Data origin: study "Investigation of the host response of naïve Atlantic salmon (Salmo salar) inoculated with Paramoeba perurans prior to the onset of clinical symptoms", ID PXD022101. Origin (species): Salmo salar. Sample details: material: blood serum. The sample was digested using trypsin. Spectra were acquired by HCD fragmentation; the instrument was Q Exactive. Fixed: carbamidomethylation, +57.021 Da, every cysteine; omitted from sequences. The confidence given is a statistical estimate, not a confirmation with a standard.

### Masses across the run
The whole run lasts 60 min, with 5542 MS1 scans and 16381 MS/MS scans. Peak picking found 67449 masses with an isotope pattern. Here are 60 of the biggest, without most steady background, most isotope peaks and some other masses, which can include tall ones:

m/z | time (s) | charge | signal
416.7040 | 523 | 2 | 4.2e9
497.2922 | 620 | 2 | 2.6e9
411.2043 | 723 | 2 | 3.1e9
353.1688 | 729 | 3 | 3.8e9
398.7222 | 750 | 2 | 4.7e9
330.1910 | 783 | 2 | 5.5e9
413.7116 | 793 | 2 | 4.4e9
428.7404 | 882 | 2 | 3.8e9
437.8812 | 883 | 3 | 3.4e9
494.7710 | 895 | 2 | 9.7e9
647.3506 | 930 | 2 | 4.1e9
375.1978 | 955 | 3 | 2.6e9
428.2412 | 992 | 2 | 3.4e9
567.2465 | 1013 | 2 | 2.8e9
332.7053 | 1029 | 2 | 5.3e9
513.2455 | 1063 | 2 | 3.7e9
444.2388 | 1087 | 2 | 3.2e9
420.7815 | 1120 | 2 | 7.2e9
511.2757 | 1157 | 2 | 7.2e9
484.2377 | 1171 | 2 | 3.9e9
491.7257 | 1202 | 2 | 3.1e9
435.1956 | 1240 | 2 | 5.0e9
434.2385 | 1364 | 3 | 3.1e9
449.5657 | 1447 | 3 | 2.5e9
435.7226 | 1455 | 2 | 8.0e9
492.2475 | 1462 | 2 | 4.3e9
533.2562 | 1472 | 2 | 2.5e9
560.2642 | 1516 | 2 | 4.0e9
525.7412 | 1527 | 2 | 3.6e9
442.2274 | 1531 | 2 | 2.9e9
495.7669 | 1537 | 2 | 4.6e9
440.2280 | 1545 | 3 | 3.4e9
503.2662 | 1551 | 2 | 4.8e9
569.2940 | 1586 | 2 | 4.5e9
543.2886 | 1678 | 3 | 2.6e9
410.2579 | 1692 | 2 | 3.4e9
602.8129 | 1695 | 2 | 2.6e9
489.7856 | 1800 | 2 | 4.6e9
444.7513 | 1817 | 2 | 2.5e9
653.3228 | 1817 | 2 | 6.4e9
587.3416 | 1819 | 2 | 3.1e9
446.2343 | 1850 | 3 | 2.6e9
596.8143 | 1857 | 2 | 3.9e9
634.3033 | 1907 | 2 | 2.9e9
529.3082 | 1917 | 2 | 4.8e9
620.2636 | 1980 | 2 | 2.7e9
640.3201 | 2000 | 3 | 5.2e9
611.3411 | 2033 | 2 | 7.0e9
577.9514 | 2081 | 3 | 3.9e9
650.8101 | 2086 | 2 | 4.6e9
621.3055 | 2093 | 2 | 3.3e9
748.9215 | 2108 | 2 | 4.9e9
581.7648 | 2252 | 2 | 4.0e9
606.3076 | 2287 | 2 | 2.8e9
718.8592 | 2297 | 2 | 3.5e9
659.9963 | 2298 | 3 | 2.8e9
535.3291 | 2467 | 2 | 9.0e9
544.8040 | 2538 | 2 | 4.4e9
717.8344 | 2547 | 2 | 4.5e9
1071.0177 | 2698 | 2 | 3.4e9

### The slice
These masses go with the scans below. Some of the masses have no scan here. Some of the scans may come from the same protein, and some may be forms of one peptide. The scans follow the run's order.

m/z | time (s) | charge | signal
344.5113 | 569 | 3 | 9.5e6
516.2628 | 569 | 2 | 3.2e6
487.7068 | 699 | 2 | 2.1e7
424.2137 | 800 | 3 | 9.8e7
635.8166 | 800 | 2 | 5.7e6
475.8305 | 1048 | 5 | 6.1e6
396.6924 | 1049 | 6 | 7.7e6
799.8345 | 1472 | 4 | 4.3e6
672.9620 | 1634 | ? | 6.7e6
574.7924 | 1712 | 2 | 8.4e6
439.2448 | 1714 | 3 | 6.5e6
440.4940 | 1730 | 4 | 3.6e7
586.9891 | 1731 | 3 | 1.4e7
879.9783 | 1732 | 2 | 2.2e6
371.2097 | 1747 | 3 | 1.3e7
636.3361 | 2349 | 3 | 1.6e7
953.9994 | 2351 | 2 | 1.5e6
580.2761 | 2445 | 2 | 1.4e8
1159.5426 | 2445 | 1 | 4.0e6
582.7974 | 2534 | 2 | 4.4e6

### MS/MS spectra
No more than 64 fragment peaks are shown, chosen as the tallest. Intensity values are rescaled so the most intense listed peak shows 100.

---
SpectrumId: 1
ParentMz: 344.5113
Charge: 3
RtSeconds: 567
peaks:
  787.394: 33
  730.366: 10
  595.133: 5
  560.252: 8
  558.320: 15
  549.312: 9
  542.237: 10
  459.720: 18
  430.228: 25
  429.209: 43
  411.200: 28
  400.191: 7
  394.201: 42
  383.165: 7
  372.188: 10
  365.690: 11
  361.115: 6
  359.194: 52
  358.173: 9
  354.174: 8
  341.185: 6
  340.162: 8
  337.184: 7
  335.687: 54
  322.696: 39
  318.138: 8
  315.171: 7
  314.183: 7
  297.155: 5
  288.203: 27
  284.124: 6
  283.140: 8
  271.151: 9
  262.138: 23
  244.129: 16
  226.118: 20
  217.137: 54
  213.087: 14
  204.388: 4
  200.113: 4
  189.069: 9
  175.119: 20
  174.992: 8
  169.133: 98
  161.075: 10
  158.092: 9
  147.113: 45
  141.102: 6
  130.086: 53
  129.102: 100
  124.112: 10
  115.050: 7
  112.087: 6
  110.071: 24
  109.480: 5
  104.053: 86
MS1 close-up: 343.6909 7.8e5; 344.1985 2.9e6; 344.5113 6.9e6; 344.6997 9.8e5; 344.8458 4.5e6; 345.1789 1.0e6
Candidates, best first:
  IMGGDKAPDK (near certain, 99%)
From: complement subcomponent C1r (c1r, A0ABM3DC40)
Peaks accounted for: 129.102: y1-H2O, 104.053: Imm-M, 217.137: a2, 130.086: y1-NH3, 359.194: y3, 147.113: y1, 394.201: y8++, 787.394: y8, 430.228: y4, 262.138: y2, 459.720: y9++, 244.129: y2-H2O, 558.320: y5, 213.087: internal-PD, 365.690: y7++, 730.366: y7, 161.075: internal-MG-CO, 372.188: internal-GDKA, 358.173: internal-GGDK, 189.069: internal-MG, 271.151: y5-NH3++, 337.184: y6++, 115.050: internal-GG, 341.185: y3-H2O, 284.124: internal-APD, 361.115: internal-MGGD

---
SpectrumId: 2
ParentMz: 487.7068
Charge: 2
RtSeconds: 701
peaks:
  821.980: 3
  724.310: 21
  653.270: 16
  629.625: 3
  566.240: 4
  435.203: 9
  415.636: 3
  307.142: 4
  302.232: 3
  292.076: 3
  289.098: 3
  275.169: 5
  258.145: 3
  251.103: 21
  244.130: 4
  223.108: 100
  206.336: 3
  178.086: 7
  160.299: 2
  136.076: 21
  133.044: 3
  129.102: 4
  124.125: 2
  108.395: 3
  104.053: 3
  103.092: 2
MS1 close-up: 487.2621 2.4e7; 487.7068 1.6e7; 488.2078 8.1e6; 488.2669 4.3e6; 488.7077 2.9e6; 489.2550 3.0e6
Candidates, best first:
  SYASMCQK (near certain, 99%)
From: complement subcomponent C1r (c1r, A0ABM3DC40)
Peaks accounted for: 223.108: a2, 136.076: Imm-Y, 724.310: y6, 251.103: b2, 653.270: y5, 435.203: y3, 275.169: y2, 129.102: y1-H2O, 566.240: y4, 258.145: y2-NH3, 133.044: Imm-C(cam), 289.098: internal-CQ, 104.053: Imm-M, 292.076: internal-MC

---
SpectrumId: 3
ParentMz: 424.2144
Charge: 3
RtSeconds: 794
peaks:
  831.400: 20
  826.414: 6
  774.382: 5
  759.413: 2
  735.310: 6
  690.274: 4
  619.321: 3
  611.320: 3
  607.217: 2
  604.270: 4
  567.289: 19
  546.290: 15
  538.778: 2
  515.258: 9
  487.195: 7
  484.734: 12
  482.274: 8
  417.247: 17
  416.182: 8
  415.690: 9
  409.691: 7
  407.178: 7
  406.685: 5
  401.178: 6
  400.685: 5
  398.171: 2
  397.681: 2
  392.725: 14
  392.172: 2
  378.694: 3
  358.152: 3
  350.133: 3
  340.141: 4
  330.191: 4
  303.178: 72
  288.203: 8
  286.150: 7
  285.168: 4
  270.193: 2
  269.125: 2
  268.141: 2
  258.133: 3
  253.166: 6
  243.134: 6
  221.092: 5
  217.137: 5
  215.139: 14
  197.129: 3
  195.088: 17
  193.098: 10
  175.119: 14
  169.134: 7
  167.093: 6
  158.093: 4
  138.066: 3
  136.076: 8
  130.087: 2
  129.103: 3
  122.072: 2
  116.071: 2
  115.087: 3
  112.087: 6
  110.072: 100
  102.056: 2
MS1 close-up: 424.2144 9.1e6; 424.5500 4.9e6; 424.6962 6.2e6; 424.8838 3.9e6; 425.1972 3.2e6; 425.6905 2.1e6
Candidates, best first:
  HGYELRPDQR (near certain, 99%)
From: complement subcomponent C1r (c1r, A0ABM3DC40)
Peaks accounted for: 110.072: Imm-H, 303.178: y2, 567.289: y9++, 195.088: b2, 175.119: y1, 215.139: internal-EL-CO, 392.725: y6++, 484.734: b8++, 193.098: internal-GY-CO, 515.258: y4, 482.274: internal-LRPD, 136.076: Imm-Y, 487.195: b4, 286.150: y2-NH3, 243.134: internal-EL, 167.093: a2, 112.087: Imm-R-NH3, 401.178: y3-NH3, 221.092: internal-GY, 340.141: b3-H2O, 158.093: y1-NH3, 285.168: y2-H2O, 378.694: b6++, 358.152: b3, 350.133: internal-GYE, 258.133: y4++, 102.056: Imm-E, 538.778: y8++, 270.193: internal-LR

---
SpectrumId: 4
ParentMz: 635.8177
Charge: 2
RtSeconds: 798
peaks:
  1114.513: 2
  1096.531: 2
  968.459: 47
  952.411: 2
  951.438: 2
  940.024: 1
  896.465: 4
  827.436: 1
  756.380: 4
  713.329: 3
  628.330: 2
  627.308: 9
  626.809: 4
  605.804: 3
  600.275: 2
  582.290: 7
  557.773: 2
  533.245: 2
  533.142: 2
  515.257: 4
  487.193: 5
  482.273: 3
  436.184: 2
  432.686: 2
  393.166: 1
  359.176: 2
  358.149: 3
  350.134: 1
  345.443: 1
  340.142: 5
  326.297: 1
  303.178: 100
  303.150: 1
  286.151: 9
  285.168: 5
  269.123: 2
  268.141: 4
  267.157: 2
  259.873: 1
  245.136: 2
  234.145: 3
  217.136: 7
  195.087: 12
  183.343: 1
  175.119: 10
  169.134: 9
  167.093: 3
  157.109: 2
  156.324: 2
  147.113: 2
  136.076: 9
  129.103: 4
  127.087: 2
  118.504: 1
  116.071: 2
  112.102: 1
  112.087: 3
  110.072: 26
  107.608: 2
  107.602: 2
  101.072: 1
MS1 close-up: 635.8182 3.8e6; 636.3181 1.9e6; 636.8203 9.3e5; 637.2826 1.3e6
Same neutral mass as scan 3, in a different charge state and at about the same time. Recurring here: that scan's b2, b3, b4, y1, y2 and y4.
Candidates, best first:
  HGYELRPDQR (near certain, 99%)
From: complement subcomponent C1r (c1r, A0ABM3DC40)
Peaks accounted for: 303.178: y2, 968.459: b8, 110.072: Imm-H, 195.087: b2, 175.119: y1, 627.308: precursor-NH3++, 136.076: Imm-Y, 286.151: y2-NH3, 285.168: y2-H2O, 487.193: b4, 340.142: b3-H2O, 896.465: y7-NH3, 626.809: precursor-H2O++, 756.380: b6, 515.257: y4, 112.087: Imm-R-NH3, 482.273: internal-LRPD, 358.149: b3, 167.093: a2, 157.109: y1-H2O, 951.438: b8-NH3, 600.275: b5, 101.072: Imm-Q, 350.134: internal-GYE

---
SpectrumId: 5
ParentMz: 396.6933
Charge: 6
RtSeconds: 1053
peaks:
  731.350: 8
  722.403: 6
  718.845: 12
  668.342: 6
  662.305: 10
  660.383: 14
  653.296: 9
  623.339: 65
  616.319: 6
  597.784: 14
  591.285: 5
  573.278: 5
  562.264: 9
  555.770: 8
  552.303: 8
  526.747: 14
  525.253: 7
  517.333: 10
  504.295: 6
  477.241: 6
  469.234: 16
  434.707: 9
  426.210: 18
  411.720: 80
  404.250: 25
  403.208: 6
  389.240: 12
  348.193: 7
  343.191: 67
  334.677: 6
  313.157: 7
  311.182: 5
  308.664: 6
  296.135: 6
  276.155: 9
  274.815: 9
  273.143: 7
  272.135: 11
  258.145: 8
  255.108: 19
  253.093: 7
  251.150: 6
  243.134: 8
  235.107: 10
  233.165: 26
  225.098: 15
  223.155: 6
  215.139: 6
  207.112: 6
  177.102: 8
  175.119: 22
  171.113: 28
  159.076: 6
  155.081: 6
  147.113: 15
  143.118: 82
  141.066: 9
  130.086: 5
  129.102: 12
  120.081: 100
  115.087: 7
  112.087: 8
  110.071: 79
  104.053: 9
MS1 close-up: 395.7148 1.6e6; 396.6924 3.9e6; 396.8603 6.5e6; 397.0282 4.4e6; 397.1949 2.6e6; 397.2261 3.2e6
Candidates, best first:
  ADRPGFASHLEAADDHPRQER (near certain, 99%)
From: Integrin beta (ITB1, C0HBK5)
Peaks accounted for: 120.081: Imm-F, 411.720: y6++, 110.071: Imm-H, 343.191: y5++, 175.119: y1, 426.210: internal-DRPG, 469.234: y7++, 225.098: internal-SH, 526.747: y8++, 597.784: y10++, 718.845: y12++, 272.135: internal-DR, 662.305: y11++, 562.264: y9++, 653.296: y11-H2O++, 274.815: y6+++, 112.087: Imm-R-NH3, 243.134: internal-LE, 313.157: y7+++, 253.093: internal-DH, 525.253: y13+++, 155.081: internal-PG, 223.155: internal-HL-CO, 215.139: internal-LE-CO, 251.150: internal-HL, 296.135: internal-ASH, 668.342: y5-NH3, 403.208: y6-NH3++, 159.076: a2, 334.677: y5-NH3++, 311.182: internal-RPG, 591.285: b11++

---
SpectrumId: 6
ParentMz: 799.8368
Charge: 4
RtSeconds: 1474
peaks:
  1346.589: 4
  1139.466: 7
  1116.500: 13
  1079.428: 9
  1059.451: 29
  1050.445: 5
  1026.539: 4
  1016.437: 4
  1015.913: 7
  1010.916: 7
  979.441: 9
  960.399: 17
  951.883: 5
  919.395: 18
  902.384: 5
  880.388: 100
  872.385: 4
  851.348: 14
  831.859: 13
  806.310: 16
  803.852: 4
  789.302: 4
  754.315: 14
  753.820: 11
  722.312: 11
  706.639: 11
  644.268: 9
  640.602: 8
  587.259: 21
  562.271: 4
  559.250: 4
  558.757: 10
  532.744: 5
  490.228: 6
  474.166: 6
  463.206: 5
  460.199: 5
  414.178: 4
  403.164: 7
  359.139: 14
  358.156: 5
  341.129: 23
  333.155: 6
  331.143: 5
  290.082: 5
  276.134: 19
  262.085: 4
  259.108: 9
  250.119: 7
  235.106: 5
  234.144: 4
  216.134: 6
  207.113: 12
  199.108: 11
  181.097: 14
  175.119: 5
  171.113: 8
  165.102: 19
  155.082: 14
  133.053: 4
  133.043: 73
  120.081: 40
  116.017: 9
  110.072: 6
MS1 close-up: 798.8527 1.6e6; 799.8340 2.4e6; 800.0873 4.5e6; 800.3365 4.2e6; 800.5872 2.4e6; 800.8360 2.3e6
Candidates, best first:
  FQGPSCEICPTCPGVCTEHKECVQCR (near certain, 99%)
From: Integrin beta (ITB1, C0HBK5)
Peaks accounted for: 880.388: y14++, 133.043: Imm-C(cam), 120.081: Imm-F, 1059.451: y17++, 341.129: internal-CPT-H2O, 587.259: y14+++, 276.134: b2, 919.395: b8, 960.399: y15++, 806.310: b7, 359.139: internal-CPT, 851.348: y6, 155.082: internal-GP, 754.315: y11++ 13C, 181.097: internal-PT-H2O, 831.859: y13++, 1116.500: y8, 753.820: y11++, 722.312: y5, 706.639: y17+++, 199.108: internal-PT, 558.757: y8++, 979.441: y7, 259.108: b2-NH3, 644.268: internal-PGVCTE, 1079.428: b9, 171.113: internal-PT-CO, 640.602: y15+++, 1010.916: y16++, 403.164: internal-CEI, 1139.466: y18++, 333.155: b3, 110.072: Imm-H, 474.166: internal-PSCE, 490.228: y7++, 290.082: internal-CE, 463.206: y3, 1050.445: y17-H2O++, 175.119: y1, 951.883: y15-NH3++, 414.178: internal-CPGV, 262.085: internal-TC, 562.271: y4, 1346.589: y10

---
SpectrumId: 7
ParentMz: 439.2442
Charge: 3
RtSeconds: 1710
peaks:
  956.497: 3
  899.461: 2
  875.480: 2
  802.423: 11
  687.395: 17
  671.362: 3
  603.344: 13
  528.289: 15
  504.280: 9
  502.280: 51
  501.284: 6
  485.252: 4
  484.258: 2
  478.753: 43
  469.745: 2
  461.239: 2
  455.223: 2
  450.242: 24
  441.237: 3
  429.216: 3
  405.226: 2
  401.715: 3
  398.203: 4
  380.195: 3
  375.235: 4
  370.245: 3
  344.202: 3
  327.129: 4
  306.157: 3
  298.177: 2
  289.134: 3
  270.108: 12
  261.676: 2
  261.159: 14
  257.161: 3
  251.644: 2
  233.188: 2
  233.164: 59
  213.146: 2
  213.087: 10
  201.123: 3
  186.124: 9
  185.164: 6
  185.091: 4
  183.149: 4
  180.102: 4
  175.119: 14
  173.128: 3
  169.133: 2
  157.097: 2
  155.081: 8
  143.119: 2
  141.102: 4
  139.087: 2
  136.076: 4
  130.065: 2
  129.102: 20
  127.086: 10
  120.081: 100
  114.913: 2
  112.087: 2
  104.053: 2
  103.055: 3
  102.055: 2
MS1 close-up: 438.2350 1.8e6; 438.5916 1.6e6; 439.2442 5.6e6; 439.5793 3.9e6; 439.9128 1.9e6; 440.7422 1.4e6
Candidates, best first:
  FLVGPDGKPVMR (near certain, 99%)
From: Glutathione peroxidase (gpx3, A0A1S3SWV1)
Peaks accounted for: 120.081: Imm-F, 233.164: a2, 502.280: y4, 478.753: y9++, 450.242: y8++, 129.102: internal-VG-CO, 687.395: y6, 528.289: y10++, 261.159: b2, 175.119: y1, 270.108: internal-GPD, 802.423: y7, 213.087: internal-PD, 127.086: internal-GP-CO, 186.124: internal-GK, 155.081: internal-GP, 327.129: internal-GPDG, 398.203: internal-PDGK, 485.252: y4-NH3, 185.091: internal-PD-CO, 956.497: y9, 344.202: y6++, 441.237: y8-H2O++, 401.715: y7++, 289.134: y2-NH3, 306.157: y2, 157.097: internal-VG, 405.226: y3, 104.053: Imm-M, 469.745: y9-H2O++, 251.644: y4++, 112.087: Imm-R-NH3

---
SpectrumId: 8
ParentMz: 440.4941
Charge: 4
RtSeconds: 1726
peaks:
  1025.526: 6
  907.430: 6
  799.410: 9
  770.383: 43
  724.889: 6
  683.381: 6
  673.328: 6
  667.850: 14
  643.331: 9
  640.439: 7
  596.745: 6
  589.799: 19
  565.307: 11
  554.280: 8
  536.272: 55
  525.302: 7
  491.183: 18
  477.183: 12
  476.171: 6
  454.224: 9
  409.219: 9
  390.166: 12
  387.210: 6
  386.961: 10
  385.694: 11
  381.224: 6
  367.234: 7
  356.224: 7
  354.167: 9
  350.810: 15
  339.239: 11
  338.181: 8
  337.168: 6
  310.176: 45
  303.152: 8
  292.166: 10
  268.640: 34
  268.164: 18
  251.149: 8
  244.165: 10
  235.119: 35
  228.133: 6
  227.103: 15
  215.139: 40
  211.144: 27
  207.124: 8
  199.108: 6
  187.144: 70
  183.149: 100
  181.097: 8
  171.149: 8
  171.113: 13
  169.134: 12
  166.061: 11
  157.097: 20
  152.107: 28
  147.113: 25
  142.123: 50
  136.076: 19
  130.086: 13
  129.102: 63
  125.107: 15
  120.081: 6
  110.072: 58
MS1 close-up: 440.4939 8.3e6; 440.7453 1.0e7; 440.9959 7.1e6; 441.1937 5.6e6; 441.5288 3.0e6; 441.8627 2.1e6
Candidates, best first:
  LTPLGVASLHPHPEYK (near certain, 99%)
From: complement subcomponent C1r (c1r, A0ABM3DC40)
Peaks accounted for: 183.149: internal-PL-CO, 187.144: a2, 129.102: y1-H2O, 110.072: Imm-H, 536.272: y4, 310.176: y2, 770.383: y6, 215.139: b2, 235.119: internal-HP, 268.640: y4++, 211.144: internal-PL, 147.113: y1, 157.097: internal-GV, 136.076: Imm-Y, 589.799: y10++, 268.164: internal-PLG, 227.103: internal-PE, 667.850: y12++, 171.113: internal-LG, 130.086: y1-NH3, 390.166: internal-PEY, 385.694: y6++, 386.961: y14++++, 292.166: y2-H2O, 409.219: internal-ASLH, 454.224: y7++, 251.149: internal-LH, 338.181: internal-SLH, 207.124: internal-HP-CO, 554.280: y9++, 181.097: internal-TP-H2O, 303.152: y7+++, 367.234: internal-PLGV, 525.302: internal-PLGVAS, 199.108: internal-TP, 907.430: y7, 387.210: y14++++ 13C, 228.133: internal-GVA, 673.328: y5, 337.168: y5++

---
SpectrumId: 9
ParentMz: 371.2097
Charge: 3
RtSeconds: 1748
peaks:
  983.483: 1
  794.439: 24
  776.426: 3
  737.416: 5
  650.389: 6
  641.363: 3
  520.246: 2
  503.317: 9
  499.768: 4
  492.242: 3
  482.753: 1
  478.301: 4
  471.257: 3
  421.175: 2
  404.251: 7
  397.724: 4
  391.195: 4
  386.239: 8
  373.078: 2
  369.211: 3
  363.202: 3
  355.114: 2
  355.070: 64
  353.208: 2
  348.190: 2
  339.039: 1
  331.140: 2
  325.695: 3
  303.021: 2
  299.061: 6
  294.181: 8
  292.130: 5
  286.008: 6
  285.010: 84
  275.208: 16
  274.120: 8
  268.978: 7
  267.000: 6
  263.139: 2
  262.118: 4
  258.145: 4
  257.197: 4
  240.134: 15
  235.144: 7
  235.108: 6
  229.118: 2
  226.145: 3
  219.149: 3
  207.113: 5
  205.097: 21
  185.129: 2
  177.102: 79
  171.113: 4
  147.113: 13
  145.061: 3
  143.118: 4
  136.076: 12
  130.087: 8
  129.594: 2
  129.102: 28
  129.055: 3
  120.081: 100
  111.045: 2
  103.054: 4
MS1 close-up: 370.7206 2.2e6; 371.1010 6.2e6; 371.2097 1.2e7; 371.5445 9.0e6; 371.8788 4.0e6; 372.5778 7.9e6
Candidates, best first:
  IGFGSFVEKK (near certain, 99%)
From: Integrin beta (ITB1, C0HBK5)
Peaks accounted for: 120.081: Imm-F, 129.102: y1-H2O, 794.439: y7, 275.208: y2, 147.113: y1, 503.317: y4, 386.239: y3-H2O, 130.087: y1-NH3, 274.120: internal-FGS-H2O, 404.251: y3, 650.389: y5, 737.416: y6, 292.130: internal-FGS, 397.724: y7++, 257.197: y2-H2O, 171.113: b2, 391.195: internal-GSFV, 499.768: y9++, 143.118: a2, 262.118: internal-GFG, 325.695: y5++, 471.257: y8++, 776.426: y7-H2O, 369.211: y6++, 129.594: y2-NH3++

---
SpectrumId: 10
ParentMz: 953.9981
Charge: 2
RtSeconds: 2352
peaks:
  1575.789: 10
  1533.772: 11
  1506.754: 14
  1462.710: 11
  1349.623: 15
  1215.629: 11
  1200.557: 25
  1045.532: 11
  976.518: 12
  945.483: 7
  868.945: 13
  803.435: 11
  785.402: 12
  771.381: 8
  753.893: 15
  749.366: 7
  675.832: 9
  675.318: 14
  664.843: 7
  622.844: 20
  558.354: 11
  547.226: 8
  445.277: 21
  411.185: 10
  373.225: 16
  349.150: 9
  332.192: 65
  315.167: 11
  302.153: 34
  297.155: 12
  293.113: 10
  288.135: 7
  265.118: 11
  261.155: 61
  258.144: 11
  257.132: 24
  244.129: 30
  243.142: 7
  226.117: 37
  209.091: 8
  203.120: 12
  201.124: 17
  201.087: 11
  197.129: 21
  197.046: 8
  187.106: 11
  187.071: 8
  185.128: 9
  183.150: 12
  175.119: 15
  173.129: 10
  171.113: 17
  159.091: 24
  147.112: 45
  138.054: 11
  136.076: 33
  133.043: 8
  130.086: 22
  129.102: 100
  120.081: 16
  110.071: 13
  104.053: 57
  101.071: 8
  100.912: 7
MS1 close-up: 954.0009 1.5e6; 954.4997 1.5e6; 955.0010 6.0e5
Candidates, best first:
  IGMVSGFGIKEDDIIANK (near certain, 99%)
From: complement subcomponent C1r (c1r, A0ABM3DC40)
Peaks accounted for: 129.102: y1-H2O, 332.192: y3, 261.155: y2, 104.053: Imm-M, 147.112: y1, 302.153: b3, 244.129: y2-NH3, 130.086: y1-NH3, 445.277: y4, 171.113: b2, 120.081: Imm-F, 753.893: y14++, 1349.623: b13, 675.318: b13++, 1506.754: y14, 868.945: y16++, 1045.532: y9, 258.144: internal-KE, 1462.710: b14, 558.354: y5, 803.435: y15++, 315.167: y3-NH3, 187.106: internal-VS, 1575.789: b15, 185.128: internal-IA, 349.150: internal-SGFG, 771.381: y7-NH3, 243.142: y2-H2O, 749.366: b8, 945.483: precursor-NH3++, 288.135: internal-GMV

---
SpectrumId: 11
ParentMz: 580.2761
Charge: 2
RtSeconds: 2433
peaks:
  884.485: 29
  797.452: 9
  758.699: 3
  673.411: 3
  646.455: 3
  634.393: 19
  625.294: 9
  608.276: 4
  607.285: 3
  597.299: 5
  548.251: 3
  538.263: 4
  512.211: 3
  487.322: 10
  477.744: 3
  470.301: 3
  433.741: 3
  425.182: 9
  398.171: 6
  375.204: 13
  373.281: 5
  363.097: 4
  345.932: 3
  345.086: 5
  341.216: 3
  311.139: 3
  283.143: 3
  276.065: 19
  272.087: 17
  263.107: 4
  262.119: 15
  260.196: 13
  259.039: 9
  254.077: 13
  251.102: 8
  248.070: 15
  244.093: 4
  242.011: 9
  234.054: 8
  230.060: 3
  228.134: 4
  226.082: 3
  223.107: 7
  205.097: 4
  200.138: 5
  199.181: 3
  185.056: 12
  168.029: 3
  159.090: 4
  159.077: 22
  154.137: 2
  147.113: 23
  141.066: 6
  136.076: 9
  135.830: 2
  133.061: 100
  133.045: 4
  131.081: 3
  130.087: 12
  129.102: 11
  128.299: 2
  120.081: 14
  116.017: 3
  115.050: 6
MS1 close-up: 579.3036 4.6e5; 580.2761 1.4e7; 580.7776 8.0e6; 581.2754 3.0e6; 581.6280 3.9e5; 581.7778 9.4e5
Candidates, best first:
  DCSYFNLIK (near certain, 99%)
From: Integrin beta (ITB1, C0HBK5)
Peaks accounted for: 884.485: y7, 147.113: y1, 276.065: b2, 634.393: y5, 248.070: a2, 120.081: Imm-F, 260.196: y2, 375.204: internal-FNL, 130.087: y1-NH3, 129.102: y1-H2O, 487.322: y4, 136.076: Imm-Y, 425.182: internal-YFN, 797.452: y6, 398.171: internal-SYF, 373.281: y3, 345.086: b3-H2O, 363.097: b3, 538.263: internal-YFNL, 512.211: internal-SYFN, 470.301: y4-NH3, 433.741: y7-H2O++, 341.216: internal-NLI

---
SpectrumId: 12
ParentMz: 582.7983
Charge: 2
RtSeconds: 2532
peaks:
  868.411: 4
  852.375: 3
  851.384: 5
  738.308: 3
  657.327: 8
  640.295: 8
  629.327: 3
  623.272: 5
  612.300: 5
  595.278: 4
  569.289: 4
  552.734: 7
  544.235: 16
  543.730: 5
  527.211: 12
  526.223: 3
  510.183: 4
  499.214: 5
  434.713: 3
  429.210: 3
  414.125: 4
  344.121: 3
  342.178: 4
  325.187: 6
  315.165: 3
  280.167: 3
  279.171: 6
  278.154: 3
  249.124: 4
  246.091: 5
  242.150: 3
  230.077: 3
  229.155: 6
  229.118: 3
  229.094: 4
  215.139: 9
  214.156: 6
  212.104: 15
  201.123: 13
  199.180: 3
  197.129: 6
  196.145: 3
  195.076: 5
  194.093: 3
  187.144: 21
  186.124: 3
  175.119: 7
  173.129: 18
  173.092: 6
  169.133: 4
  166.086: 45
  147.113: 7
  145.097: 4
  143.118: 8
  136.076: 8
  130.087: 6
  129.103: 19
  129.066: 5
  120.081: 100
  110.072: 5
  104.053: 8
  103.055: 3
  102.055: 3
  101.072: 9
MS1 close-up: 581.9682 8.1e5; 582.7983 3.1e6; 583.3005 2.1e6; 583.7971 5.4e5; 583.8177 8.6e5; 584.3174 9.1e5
Candidates, best first:
  LSDNNIQTIF (near certain, 99%)
From: Integrin beta (ITB1, C0HBK5)
Peaks accounted for: 120.081: Imm-F, 166.086: y1, 187.144: internal-TI-CO, 173.129: a2, 544.235: b5, 201.123: b2, 527.211: b5-NH3, 215.139: internal-TI, 101.072: Imm-Q, 640.295: b6-NH3, 657.327: b6, 197.129: internal-TI-H2O, 279.171: y2, 214.156: internal-IQ-CO, 229.094: internal-NN, 868.411: b8-H2O, 342.178: internal-NNI, 230.077: internal-DN, 242.150: internal-IQ, 629.327: a6, 344.121: internal-DNN, 526.223: b5-H2O

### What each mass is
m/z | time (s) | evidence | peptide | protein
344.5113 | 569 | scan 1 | IMGGDKAPDK | c1r
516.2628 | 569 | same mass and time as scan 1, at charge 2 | IMGGDKAPDK | c1r
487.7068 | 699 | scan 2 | SYASMCQK | c1r
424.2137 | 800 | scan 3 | HGYELRPDQR | c1r
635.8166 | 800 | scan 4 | HGYELRPDQR | c1r
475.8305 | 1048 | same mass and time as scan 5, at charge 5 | ADRPGFASHLEAADDHPRQER | ITB1
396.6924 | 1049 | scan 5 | ADRPGFASHLEAADDHPRQER | ITB1
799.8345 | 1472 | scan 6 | FQGPSCEICPTCPGVCTEHKECVQCR | ITB1
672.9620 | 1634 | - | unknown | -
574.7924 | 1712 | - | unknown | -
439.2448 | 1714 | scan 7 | FLVGPDGKPVMR | gpx3
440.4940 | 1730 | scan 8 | LTPLGVASLHPHPEYK | c1r
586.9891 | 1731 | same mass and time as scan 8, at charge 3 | LTPLGVASLHPHPEYK | c1r
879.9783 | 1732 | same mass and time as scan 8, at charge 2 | LTPLGVASLHPHPEYK | c1r
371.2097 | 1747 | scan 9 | IGFGSFVEKK | ITB1
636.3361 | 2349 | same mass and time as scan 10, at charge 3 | IGMVSGFGIKEDDIIANK | c1r
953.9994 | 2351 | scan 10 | IGMVSGFGIKEDDIIANK | c1r
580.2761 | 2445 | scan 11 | DCSYFNLIK | ITB1
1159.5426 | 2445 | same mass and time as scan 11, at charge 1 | DCSYFNLIK | ITB1
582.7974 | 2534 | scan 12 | LSDNNIQTIF | ITB1

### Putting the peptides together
- Scans 1, 2, 3, 4, 8 and 10: 5 peptides of complement subcomponent C1r (c1r, A0ABM3DC40). These scans cover residues 176-185, 353-360, 457-466, 525-540 and 583-600 of its 707 residues.
- Scans 5, 6, 9, 11 and 12: 5 peptides of Integrin beta (ITB1, C0HBK5). These scans cover residues 193-202, 326-335, 626-651, 665-673 and 743-763 of its 767 residues.